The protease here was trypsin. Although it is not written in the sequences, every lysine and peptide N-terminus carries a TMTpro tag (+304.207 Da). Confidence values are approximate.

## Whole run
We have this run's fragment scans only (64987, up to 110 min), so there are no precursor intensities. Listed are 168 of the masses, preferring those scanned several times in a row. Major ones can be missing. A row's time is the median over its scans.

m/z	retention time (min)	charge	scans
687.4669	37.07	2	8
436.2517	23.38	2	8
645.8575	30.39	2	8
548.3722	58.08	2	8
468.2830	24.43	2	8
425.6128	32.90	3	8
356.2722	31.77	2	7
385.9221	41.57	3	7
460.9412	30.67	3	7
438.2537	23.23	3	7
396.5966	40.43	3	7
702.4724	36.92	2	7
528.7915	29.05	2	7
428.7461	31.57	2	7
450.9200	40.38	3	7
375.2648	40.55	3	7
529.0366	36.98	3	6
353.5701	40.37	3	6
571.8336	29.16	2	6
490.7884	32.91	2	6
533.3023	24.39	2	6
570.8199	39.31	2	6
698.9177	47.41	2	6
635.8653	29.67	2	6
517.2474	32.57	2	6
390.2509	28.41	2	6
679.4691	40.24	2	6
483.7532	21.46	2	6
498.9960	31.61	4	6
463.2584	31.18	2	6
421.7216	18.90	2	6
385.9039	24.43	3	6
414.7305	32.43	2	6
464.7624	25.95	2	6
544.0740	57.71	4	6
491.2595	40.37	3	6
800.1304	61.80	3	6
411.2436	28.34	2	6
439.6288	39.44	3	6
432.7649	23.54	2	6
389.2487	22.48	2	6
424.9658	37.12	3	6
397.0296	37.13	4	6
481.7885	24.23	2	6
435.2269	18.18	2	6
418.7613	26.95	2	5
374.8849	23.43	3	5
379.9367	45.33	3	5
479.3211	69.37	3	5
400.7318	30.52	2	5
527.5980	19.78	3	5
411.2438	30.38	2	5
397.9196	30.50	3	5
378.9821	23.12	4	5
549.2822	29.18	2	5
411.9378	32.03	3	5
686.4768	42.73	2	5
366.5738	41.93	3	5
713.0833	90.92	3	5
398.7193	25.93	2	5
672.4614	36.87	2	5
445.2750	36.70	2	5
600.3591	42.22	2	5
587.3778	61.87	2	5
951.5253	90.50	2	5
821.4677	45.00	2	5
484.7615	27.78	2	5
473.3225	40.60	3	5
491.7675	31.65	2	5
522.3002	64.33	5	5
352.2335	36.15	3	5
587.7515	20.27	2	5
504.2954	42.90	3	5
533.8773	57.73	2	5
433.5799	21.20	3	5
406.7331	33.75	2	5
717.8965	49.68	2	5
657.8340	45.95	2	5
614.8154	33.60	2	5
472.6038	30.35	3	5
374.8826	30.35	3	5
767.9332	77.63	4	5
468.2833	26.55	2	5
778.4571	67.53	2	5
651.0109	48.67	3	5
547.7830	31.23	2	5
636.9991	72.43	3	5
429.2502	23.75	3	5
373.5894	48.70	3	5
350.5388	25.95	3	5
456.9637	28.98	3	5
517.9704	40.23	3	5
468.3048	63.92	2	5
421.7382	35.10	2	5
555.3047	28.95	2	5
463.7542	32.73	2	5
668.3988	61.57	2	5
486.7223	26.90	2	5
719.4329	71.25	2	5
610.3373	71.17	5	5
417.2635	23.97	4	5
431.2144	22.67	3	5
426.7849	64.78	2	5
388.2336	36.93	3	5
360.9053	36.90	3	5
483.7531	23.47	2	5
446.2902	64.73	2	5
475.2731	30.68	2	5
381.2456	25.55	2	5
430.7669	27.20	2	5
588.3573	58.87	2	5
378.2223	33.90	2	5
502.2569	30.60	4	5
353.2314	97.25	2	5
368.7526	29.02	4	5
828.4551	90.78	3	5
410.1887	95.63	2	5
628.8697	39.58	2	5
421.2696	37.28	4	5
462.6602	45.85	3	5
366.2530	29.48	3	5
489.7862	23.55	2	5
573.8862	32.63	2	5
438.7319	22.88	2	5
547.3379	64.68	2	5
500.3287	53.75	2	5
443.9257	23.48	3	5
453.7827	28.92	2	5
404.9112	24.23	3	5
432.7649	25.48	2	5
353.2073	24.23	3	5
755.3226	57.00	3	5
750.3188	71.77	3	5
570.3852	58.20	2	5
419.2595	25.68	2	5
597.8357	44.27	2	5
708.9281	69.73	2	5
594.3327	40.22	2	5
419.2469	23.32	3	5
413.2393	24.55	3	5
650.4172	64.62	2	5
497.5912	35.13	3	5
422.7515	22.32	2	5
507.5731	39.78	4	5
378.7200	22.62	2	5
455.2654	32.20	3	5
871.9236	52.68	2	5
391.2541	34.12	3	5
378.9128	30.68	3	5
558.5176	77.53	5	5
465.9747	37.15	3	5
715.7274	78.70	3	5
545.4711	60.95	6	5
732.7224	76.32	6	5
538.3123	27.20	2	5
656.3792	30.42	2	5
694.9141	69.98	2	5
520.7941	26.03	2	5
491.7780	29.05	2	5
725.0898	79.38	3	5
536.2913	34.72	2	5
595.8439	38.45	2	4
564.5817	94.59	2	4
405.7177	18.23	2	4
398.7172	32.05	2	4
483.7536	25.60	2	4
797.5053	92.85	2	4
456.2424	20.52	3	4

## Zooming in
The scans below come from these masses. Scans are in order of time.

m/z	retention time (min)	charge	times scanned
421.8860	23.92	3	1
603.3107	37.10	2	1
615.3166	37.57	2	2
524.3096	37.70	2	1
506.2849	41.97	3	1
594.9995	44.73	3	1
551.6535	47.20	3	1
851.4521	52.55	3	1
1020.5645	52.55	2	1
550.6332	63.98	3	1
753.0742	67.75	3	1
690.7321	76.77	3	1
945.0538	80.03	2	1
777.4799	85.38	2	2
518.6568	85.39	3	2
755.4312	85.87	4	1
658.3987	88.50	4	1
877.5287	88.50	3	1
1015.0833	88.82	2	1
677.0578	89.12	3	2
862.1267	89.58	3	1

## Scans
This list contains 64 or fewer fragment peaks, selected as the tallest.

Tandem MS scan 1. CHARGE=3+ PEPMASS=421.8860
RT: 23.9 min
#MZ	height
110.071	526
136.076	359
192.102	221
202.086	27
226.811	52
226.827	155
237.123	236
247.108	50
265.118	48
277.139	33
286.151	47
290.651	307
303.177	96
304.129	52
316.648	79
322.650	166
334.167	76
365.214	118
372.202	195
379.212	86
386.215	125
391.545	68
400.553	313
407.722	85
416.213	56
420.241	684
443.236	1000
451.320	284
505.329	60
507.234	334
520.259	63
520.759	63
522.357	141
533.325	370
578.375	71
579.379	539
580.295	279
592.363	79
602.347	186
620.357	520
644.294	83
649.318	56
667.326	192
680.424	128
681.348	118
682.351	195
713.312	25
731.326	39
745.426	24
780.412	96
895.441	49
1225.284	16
Ranked matches:
1. DLSHGM(ox)QR (near certain)
Interpreted peaks: 303.18 y2, 507.23 y4, 644.29 y5, 322.65 y5^2+, 731.33 y6, 420.24 b1, 533.33 b2, 620.36 b3, 379.21 b4^2+, 407.72 b5^2+, 286.15 y2-NH3, 386.22 y3-CH4SO, 443.24 y4-CH4SO, 580.30 y5-CH4SO, 290.65 y5-CH4SO^2+, 667.33 y6-CH4SO, 713.31 y6-H2O, 780.41 y7-CH4SO, 602.35 b3-H2O, 505.33 a2, 592.36 a3, 400.55 parent-CH4SO^3+, 416.21 parent-NH3^3+, 110.07 imm H

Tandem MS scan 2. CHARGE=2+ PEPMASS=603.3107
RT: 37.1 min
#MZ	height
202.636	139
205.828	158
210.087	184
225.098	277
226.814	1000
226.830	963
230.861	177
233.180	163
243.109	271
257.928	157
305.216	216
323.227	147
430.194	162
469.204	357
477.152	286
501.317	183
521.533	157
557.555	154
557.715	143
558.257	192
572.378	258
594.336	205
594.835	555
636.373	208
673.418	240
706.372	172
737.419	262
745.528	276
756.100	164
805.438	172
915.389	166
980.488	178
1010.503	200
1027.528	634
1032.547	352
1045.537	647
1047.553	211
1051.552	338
Ranked matches:
1. M(ox)IATPESH (very likely)
Interpreted peaks: 243.11 y2, 469.20 y4, 636.37 b3, 737.42 b4, 225.10 y2-H2O, 673.42 b4-CH4SO, 1032.55 b7-H2O, 305.22 whole tag

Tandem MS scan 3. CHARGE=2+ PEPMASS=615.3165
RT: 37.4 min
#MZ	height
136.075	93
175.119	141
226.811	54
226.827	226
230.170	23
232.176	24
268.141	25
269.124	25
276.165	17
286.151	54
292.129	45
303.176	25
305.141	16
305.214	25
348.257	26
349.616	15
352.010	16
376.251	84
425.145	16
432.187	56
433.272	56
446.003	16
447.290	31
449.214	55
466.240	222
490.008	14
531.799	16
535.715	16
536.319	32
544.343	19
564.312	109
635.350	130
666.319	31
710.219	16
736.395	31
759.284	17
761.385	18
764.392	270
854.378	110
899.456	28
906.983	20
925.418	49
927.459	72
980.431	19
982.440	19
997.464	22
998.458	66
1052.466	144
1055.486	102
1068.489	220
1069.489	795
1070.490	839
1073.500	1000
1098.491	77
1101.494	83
Ranked matches:
1. AGMAEYQR (near certain)
Interpreted peaks: 175.12 y1, 303.18 y2, 466.24 y3, 666.32 y5, 854.38 y7, 376.25 b1, 433.27 b2, 564.31 b3, 635.35 b4, 764.39 b5, 927.46 b6, 286.15 y2-NH3, 449.21 y3-NH3, 348.26 a1, 536.32 a3, 736.40 a5, 899.46 a6, 136.08 imm Y, 305.21 whole tag

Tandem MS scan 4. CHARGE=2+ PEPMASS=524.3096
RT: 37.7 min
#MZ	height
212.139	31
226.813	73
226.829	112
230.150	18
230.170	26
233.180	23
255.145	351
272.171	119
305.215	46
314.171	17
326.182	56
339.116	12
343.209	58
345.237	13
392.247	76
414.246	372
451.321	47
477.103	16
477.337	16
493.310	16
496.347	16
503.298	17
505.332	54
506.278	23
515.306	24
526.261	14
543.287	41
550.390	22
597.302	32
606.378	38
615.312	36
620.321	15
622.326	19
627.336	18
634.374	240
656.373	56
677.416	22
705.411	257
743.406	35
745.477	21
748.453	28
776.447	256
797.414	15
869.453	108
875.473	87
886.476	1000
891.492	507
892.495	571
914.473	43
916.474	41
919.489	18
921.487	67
Ranked matches:
1. SLEAAPR (near certain)
Interpreted peaks: 272.17 y2, 343.21 y3, 414.25 y4, 543.29 y5, 656.37 y6, 392.25 b1, 505.33 b2, 634.37 b3, 705.41 b4, 776.45 b5, 255.15 y2-NH3, 326.18 y3-NH3, 526.26 y5-NH3, 477.34 a2, 606.38 a3, 677.42 a4, 748.45 a5, 515.31 parent-H2O^2+, 314.17 int(LEA), 305.22 whole tag

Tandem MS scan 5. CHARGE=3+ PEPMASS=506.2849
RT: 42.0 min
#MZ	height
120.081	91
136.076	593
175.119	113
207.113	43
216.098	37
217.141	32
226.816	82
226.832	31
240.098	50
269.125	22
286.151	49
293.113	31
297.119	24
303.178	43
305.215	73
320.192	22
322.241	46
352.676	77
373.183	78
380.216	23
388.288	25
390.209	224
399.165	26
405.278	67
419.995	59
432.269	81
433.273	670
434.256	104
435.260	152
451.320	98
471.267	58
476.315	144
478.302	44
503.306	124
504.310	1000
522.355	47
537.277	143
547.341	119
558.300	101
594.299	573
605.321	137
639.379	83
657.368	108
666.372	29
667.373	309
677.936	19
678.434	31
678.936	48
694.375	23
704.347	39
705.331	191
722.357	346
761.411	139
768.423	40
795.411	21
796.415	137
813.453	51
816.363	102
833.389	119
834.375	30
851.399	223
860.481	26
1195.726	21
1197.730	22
Ranked matches:
1. NGEVGVVSPAQR (very likely)
Interpreted peaks: 175.12 y1, 303.18 y2, 471.27 y4, 558.30 y5, 657.37 y6, 813.45 y8, 605.32 b3, 761.41 b5, 860.48 b6, 286.15 y2-NH3, 305.22 whole tag
Likely interfering peptide: QAYEQGFSQR [z=3] - 390.21 y3, 504.31 b2, 537.28 y4, 594.30 y5, 667.37 b3, 722.36 y6, 796.42 b4, 851.40 y7

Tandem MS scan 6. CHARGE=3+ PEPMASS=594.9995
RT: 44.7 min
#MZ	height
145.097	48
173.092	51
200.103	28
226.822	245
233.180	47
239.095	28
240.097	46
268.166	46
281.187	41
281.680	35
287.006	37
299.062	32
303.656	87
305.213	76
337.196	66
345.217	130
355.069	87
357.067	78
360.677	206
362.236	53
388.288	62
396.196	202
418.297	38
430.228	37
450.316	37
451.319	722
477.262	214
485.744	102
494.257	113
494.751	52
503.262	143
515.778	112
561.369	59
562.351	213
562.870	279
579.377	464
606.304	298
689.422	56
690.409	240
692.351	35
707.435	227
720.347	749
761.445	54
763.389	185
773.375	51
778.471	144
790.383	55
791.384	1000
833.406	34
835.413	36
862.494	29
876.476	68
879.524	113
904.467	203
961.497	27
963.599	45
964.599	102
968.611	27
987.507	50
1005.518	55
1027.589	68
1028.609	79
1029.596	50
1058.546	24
Ranked matches:
1. GDENALTAQQK (near certain)
Interpreted peaks: 451.32 y1, 579.38 y2, 707.44 y3, 778.47 y4, 879.52 y5, 362.24 b1, 477.26 b2, 606.30 b3, 720.35 b4, 791.38 b5, 904.47 b6, 1005.52 b7, 561.37 y2-H2O, 562.35 y2-NH3, 281.68 y2-NH3^2+, 689.42 y3-H2O, 690.41 y3-NH3, 761.45 y4-NH3, 862.49 y5-NH3, 773.38 b5-H2O, 987.51 b7-H2O, 1058.55 b8-H2O, 692.35 a4, 763.39 a5, 876.48 a6, 145.10 int(TA-CO), 173.09 int(TA), 200.10 int(AQ), 305.21 whole tag

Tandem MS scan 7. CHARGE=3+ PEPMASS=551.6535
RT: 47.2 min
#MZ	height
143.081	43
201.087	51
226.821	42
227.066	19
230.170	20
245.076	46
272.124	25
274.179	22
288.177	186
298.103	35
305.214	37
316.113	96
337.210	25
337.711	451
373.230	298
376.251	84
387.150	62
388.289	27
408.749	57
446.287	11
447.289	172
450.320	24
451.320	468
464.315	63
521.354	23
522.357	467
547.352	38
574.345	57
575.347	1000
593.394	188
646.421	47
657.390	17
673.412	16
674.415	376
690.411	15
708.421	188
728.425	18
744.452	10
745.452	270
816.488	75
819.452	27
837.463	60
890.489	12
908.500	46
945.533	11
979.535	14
Ranked matches:
1. AAQVAAEDAAK (near certain)
Interpreted peaks: 451.32 y1, 522.36 y2, 593.39 y3, 708.42 y4, 837.46 y5, 908.50 y6, 979.54 y7, 376.25 b1, 447.29 b2, 575.35 b3, 674.42 b4, 745.45 b5, 816.49 b6, 945.53 b7, 690.41 y4-H2O, 819.45 y5-H2O, 890.49 y6-H2O, 657.39 b4-NH3, 728.43 b5-NH3, 547.35 a3, 646.42 a4, 143.08 int(AA), 201.09 int(AE), 227.07 int(ED-H2O), 245.08 int(ED), 272.12 int(AAE), 298.10 int(AED-H2O), 316.11 int(AED), 387.15 int(AAED), 305.21 whole tag

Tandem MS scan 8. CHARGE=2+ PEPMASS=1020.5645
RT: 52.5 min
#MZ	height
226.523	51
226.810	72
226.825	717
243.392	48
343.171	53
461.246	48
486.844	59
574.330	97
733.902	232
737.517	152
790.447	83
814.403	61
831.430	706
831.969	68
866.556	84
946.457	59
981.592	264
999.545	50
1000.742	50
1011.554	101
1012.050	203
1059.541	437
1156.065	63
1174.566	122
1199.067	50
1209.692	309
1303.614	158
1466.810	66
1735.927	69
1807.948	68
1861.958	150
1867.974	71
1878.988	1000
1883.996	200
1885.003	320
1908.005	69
Ranked matches:
1. KEDIDQEITNAR (near certain)
Interpreted peaks: 461.25 y4, 574.33 y5, 831.43 y7, 946.46 y8, 1059.54 y9, 1174.57 y10, 1303.61 y11, 737.52 b1, 866.56 b2, 981.59 b3, 1209.69 b5, 1466.81 b7, 733.90 b7^2+, 790.45 b8^2+, 343.17 y3-NH3, 814.40 y7-NH3, 831.97 b9-H2O^2+, 1011.55 parent-H2O^2+, 1012.05 parent-NH3^2+

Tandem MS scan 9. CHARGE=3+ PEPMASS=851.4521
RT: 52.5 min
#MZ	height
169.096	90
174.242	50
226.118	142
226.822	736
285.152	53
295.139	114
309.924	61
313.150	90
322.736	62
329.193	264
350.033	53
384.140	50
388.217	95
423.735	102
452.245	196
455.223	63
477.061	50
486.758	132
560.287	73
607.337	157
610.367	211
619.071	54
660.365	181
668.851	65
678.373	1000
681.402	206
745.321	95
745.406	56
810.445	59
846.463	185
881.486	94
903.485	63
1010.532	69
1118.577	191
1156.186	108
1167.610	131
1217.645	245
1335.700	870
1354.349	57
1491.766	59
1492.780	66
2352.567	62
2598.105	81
Ranked matches:
1. GSASAPAGSAGVPAGTQAEAPALPGR (near certain)
Interpreted peaks: 329.19 y3, 610.37 y6, 681.40 y7, 810.45 y8, 881.49 y9, 1167.61 y12, 1335.70 y14, 607.34 b4, 678.37 b5, 846.46 b7, 903.49 b8, 1118.58 b11, 1217.65 b12, 660.37 b5-H2O, 169.10 int(AP), 226.12 int(PAG), 313.15 int(PAGS), 455.22 int(PAGTQ)

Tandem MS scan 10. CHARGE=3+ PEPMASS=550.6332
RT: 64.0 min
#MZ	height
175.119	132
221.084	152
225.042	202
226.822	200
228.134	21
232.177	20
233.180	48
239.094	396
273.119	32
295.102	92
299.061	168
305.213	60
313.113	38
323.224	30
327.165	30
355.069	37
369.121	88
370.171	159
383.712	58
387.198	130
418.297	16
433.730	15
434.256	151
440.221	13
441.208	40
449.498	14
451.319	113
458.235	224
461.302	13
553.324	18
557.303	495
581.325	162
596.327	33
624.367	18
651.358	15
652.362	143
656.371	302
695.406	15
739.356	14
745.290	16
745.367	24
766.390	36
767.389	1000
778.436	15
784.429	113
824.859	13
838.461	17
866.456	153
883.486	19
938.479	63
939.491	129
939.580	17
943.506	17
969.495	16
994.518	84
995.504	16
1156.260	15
Ranked matches:
1. EFADVQVVAPDR (near certain)
Interpreted peaks: 175.12 y1, 387.20 y3, 458.24 y4, 557.30 y5, 656.37 y6, 784.43 y7, 434.26 b1, 581.33 b2, 652.36 b3, 767.39 b4, 866.46 b5, 994.52 b6, 273.12 y2-NH3, 370.17 y3-NH3, 440.22 y4-H2O, 441.21 y4-NH3, 383.71 y7-H2O^2+, 553.32 a2, 624.37 a3, 838.46 a5, 228.13 int(VQ), 305.21 whole tag

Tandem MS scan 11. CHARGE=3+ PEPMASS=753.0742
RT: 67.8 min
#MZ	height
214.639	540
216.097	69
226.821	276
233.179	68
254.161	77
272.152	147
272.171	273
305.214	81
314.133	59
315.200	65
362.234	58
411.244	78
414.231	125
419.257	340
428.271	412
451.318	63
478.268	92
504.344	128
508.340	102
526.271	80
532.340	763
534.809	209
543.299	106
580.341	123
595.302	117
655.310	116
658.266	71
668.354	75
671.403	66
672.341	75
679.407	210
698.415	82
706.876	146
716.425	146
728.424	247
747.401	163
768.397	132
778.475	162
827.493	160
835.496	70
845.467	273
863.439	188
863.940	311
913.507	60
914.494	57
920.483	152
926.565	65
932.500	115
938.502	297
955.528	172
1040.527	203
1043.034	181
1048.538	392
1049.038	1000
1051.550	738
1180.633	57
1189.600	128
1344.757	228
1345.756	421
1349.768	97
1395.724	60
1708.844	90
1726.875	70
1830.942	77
Ranked matches:
1. NLPSESQELGLLEDRPR (near certain)
Interpreted peaks: 272.17 y2, 428.27 y3, 214.64 y3^2+, 543.30 y4, 272.15 y4^2+, 672.34 y5, 955.53 y8, 478.27 y8^2+, 534.81 y9^2+, 706.88 y12^2+, 863.44 y15^2+, 419.26 b1, 532.34 b2, 716.43 b4, 845.47 b5, 932.50 b6, 1189.60 b8, 254.16 y2-H2O, 411.24 y3-NH3, 526.27 y4-NH3, 655.31 y5-NH3, 768.40 y6-NH3, 938.50 y8-NH3, 1180.63 y10-NH3, 1395.72 y12-NH3, 1708.84 y15-NH3, 698.42 b4-H2O, 914.49 b6-H2O, 504.34 a2, 747.40 parent-NH3^3+, 216.10 int(SQ), 314.13 int(PSE), 658.27 int(PSESQE), 305.21 whole tag, 863.94 y15^2+ isotope
Likely interfering peptide: GFAVVGYGK [z=2] - 451.32 y1, 508.34 y2, 580.34 b3, 671.40 y3, 679.41 b4, 728.42 y4, 778.48 b5, 827.49 y5, 835.50 b6, 926.57 y6

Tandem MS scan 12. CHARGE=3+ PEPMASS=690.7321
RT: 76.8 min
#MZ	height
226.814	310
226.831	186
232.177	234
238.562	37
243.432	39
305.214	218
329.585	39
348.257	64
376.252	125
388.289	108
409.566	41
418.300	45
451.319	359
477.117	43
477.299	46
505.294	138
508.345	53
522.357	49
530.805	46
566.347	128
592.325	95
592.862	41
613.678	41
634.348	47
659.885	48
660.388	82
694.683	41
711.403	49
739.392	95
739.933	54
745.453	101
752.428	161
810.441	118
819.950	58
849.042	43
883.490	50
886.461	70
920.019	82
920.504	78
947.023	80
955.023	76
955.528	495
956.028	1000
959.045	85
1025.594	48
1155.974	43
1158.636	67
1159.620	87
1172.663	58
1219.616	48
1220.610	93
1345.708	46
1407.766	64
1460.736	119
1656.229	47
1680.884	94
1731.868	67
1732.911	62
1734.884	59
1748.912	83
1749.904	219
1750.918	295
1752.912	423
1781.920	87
Ranked matches:
1. AESFFKWDK (near certain)
Interpreted peaks: 451.32 y1, 566.35 y2, 752.43 y3, 592.86 y4^2+, 739.93 y6^2+, 376.25 b1, 505.29 b2, 592.33 b3, 739.39 b4, 886.46 b5, 659.89 b6^2+, 810.44 b8^2+, 348.26 a1, 477.30 a2, 711.40 a4, 305.21 whole tag

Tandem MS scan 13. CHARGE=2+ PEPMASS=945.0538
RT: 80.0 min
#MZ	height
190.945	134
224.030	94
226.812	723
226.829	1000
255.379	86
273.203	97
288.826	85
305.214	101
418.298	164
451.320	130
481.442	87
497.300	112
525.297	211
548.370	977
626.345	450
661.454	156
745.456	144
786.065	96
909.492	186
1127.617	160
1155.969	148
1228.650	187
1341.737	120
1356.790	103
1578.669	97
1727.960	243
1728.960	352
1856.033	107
Ranked matches:
1. GYTPSVFATLPK (near certain)
Interpreted peaks: 451.32 y1, 548.37 y2, 661.45 y3, 525.30 b2, 626.35 b3, 909.49 b6, 1127.62 b8, 1228.65 b9, 1341.74 b10, 497.30 a2, 305.21 whole tag

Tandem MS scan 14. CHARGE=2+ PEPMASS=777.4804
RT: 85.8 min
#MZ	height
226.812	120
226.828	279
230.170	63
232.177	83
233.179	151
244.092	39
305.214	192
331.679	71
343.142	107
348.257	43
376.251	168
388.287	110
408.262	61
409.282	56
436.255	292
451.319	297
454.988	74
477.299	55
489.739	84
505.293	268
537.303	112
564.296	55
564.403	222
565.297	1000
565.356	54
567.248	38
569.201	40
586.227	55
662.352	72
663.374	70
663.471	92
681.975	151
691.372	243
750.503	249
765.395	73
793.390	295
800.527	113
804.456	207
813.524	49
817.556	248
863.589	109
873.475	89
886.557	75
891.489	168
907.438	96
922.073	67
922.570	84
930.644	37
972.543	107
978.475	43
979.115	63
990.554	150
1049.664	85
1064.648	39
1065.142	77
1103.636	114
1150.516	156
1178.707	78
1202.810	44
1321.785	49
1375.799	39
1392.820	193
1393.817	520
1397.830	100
Ranked matches:
1. AEWLSVLK (near certain)
Interpreted peaks: 451.32 y1, 564.40 y2, 663.47 y3, 750.50 y4, 863.59 y5, 1049.66 y6, 1178.71 y7, 376.25 b1, 505.29 b2, 691.37 b3, 804.46 b4, 891.49 b5, 990.55 b6, 1103.64 b7, 873.48 b5-H2O, 972.54 b6-H2O, 348.26 a1, 477.30 a2, 663.37 a3, 305.21 whole tag
Likely interfering peptide: MEPMNAGDLAFFDKIPLKR [z=4] - 565.30 b2, 662.35 b3, 793.39 b4, 817.56 y4, 907.44 b5, 930.64 y5, 978.48 b6, 1150.52 b8

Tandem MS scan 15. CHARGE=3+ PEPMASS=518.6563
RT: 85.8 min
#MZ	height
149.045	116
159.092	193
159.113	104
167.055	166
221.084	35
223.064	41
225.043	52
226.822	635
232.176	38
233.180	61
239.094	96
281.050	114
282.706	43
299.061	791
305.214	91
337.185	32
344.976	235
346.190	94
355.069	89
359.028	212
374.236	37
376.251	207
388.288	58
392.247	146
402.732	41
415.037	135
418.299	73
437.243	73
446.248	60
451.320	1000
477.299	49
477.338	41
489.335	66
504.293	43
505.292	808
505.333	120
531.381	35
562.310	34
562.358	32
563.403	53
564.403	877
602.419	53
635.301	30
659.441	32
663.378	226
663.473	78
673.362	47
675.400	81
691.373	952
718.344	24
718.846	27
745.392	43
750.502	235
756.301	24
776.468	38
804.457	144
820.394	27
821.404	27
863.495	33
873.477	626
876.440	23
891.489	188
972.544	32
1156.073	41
Same neutral mass as scan 14, in a different charge state and at about the same time. Shared peaks include scan 14's b2, b3, b4, b5, y1, y2, y3 and y4.
Ranked matches:
1. AEWLSVLK (near certain)
Interpreted peaks: 451.32 y1, 564.40 y2, 282.71 y2^2+, 663.47 y3, 750.50 y4, 376.25 b1, 505.29 b2, 691.37 b3, 804.46 b4, 891.49 b5, 673.36 b3-H2O, 873.48 b5-H2O, 972.54 b6-H2O, 477.30 a2, 663.38 a3, 863.50 a5, 159.09 imm W, 305.21 whole tag

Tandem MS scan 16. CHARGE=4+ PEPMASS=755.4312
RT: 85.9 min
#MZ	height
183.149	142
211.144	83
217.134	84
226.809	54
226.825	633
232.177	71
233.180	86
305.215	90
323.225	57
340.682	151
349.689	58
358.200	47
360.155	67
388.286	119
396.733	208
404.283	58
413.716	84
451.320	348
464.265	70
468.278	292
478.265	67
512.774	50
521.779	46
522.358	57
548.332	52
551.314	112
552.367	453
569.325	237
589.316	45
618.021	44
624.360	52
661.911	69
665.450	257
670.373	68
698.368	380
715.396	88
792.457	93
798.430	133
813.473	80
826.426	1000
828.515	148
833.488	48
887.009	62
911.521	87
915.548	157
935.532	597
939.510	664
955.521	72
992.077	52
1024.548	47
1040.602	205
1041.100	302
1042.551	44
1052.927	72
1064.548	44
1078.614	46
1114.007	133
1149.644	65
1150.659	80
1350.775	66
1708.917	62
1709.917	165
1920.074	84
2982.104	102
Ranked matches:
1. YTEQLPLPFDKYSYLTK (near certain)
Interpreted peaks: 451.32 y1, 552.37 y2, 665.45 y3, 828.52 y4, 915.55 y5, 1078.61 y6, 813.47 y8^2+, 887.01 y9^2+, 935.53 y10^2+, 992.08 y11^2+, 1040.60 y12^2+, 468.28 b1, 569.33 b2, 698.37 b3, 826.43 b4, 939.51 b5, 1149.64 b7, 551.31 b2-H2O, 670.37 a3, 798.43 a4, 911.52 a5, 183.15 int(LP-CO), 211.14 int(LP), 360.16 int(PFD), 548.33 int(DK), 792.46 int(PFDK), 955.52 int(PFDKY), 1042.55 int(PFDKYS), 305.22 whole tag, 1041.10 y12^2+ isotope

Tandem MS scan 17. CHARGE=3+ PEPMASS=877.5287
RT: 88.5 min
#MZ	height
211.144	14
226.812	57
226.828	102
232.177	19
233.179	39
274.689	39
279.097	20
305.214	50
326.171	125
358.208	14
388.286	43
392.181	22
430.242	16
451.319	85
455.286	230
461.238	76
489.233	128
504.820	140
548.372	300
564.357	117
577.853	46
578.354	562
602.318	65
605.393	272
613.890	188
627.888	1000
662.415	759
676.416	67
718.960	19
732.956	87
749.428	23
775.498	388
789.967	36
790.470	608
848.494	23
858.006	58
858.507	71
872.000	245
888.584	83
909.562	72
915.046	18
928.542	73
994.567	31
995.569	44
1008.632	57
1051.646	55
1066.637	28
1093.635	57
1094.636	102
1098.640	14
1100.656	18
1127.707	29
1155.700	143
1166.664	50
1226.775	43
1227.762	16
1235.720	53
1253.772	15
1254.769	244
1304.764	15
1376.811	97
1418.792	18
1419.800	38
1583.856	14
Ranked matches:
1. GKDVFVPIDYIIGGPK (near certain)
Interpreted peaks: 451.32 y1, 548.37 y2, 274.69 y2^2+, 605.39 y3, 662.42 y4, 775.50 y5, 888.58 y6, 1051.65 y7, 1166.66 y8, 1376.81 y10, 909.56 b3, 455.29 b3^2+, 1008.63 b4, 504.82 b4^2+, 1155.70 b5, 578.35 b5^2+, 1254.77 b6, 627.89 b6^2+, 676.42 b7^2+, 732.96 b8^2+, 790.47 b9^2+, 872.00 b10^2+, 928.54 b11^2+, 1127.71 a5, 1226.78 a6, 211.14 int(PI), 279.10 int(DY), 326.17 int(PID), 392.18 int(IDY), 461.24 int(DVFV), 489.23 int(PIDY), 602.32 int(PIDYI), 305.21 whole tag

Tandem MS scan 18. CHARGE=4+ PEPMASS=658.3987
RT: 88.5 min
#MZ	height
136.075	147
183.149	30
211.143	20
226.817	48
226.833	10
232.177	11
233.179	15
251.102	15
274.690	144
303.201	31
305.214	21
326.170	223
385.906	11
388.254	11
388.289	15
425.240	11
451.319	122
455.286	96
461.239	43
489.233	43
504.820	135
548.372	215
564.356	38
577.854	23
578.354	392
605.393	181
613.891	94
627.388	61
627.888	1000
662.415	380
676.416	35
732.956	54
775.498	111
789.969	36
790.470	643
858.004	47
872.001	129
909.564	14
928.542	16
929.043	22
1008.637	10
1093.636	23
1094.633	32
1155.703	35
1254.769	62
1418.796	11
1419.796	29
The same neutral mass as scan 17, at another charge and at about the same time. Shared peaks include scan 17's b10^2+, b11^2+, y1, y2, y2^2+, y3, y4 and y5.
Ranked matches:
1. GKDVFVPIDYIIGGPK (near certain)
Interpreted peaks: 451.32 y1, 548.37 y2, 274.69 y2^2+, 605.39 y3, 303.20 y3^2+, 662.42 y4, 775.50 y5, 388.25 y5^2+, 909.56 b3, 455.29 b3^2+, 1008.64 b4, 504.82 b4^2+, 1155.70 b5, 578.35 b5^2+, 1254.77 b6, 627.89 b6^2+, 676.42 b7^2+, 732.96 b8^2+, 790.47 b9^2+, 872.00 b10^2+, 928.54 b11^2+, 183.15 int(PI-CO), 211.14 int(PI), 326.17 int(PID), 425.24 int(VPID), 461.24 int(DVFV), 489.23 int(PIDY), 136.08 imm Y, 305.21 whole tag, 929.04 b11^2+ isotope

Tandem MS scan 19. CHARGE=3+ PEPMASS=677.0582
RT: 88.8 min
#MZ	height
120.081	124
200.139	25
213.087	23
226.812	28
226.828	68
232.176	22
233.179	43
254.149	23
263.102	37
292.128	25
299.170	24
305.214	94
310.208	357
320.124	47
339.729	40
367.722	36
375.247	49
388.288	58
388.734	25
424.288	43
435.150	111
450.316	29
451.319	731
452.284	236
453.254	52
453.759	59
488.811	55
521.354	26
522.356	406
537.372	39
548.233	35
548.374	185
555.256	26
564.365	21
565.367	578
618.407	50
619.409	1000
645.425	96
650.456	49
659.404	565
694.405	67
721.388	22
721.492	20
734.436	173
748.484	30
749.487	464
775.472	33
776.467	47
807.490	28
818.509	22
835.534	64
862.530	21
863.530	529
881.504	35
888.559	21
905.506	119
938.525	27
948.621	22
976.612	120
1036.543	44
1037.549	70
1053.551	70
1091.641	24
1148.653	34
Ranked matches:
1. FLLANLN(deam)GFDPAK (near certain)
Interpreted peaks: 451.32 y1, 522.36 y2, 619.41 y3, 310.21 y3^2+, 734.44 y4, 367.72 y4^2+, 881.50 y5, 938.53 y6, 1053.55 y7, 452.28 b1, 565.37 b2, 749.49 b4, 863.53 b5, 976.61 b6, 1091.64 b7, 1148.65 b8, 424.29 a1, 537.37 a2, 650.46 a3, 721.49 a4, 835.53 a5, 948.62 a6, 213.09 int(DP), 263.10 int(FD), 299.17 int(LAN), 320.12 int(N(deam)GF), 435.15 int(N(deam)GFD), 120.08 imm F, 305.21 whole tag

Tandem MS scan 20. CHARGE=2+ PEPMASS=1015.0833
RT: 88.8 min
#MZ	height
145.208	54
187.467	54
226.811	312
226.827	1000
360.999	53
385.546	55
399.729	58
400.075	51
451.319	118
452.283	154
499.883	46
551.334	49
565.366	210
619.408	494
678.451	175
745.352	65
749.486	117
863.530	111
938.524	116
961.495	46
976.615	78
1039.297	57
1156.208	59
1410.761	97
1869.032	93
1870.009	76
The same neutral mass as scan 19, at another charge and at about the same time. Shared peaks include scan 19's b1, b2, b4, b5, b6, y1, y3 and y6.
Ranked matches:
1. FLLANLN(deam)GFDPAK (very likely)
Interpreted peaks: 451.32 y1, 619.41 y3, 938.52 y6, 452.28 b1, 565.37 b2, 678.45 b3, 749.49 b4, 863.53 b5, 976.62 b6, 1410.76 b10

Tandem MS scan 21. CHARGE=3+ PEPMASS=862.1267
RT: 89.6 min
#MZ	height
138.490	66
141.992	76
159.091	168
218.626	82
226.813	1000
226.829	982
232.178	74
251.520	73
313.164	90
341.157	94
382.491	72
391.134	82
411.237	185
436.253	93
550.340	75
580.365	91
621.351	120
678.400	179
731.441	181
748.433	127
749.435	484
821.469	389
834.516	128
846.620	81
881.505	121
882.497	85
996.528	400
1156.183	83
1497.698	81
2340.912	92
Ranked matches:
1. NTTLFDPGWWQLPGSEK (very likely)
Interpreted peaks: 580.37 y2, 821.47 y5, 411.24 y5^2+, 621.35 b3, 881.51 b5, 996.53 b6, 341.16 int(PGW), 159.09 imm W

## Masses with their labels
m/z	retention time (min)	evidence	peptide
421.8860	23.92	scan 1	DLSHGM(ox)QR
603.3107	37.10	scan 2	M(ox)IATPESH
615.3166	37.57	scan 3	AGMAEYQR
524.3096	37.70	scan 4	SLEAAPR
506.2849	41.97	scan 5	NGEVGVVSPAQR
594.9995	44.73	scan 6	GDENALTAQQK
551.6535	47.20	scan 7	AAQVAAEDAAK
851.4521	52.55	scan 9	GSASAPAGSAGVPAGTQAEAPALPGR
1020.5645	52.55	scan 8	KEDIDQEITNAR
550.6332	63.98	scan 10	EFADVQVVAPDR
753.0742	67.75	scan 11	NLPSESQELGLLEDRPR
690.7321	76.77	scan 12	AESFFKWDK
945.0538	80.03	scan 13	GYTPSVFATLPK
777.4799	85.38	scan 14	AEWLSVLK
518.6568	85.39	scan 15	AEWLSVLK
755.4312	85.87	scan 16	YTEQLPLPFDKYSYLTK
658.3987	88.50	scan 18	GKDVFVPIDYIIGGPK
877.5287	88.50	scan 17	GKDVFVPIDYIIGGPK
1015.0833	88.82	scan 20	FLLANLN(deam)GFDPAK
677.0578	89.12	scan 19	FLLANLN(deam)GFDPAK
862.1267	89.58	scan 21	NTTLFDPGWWQLPGSEK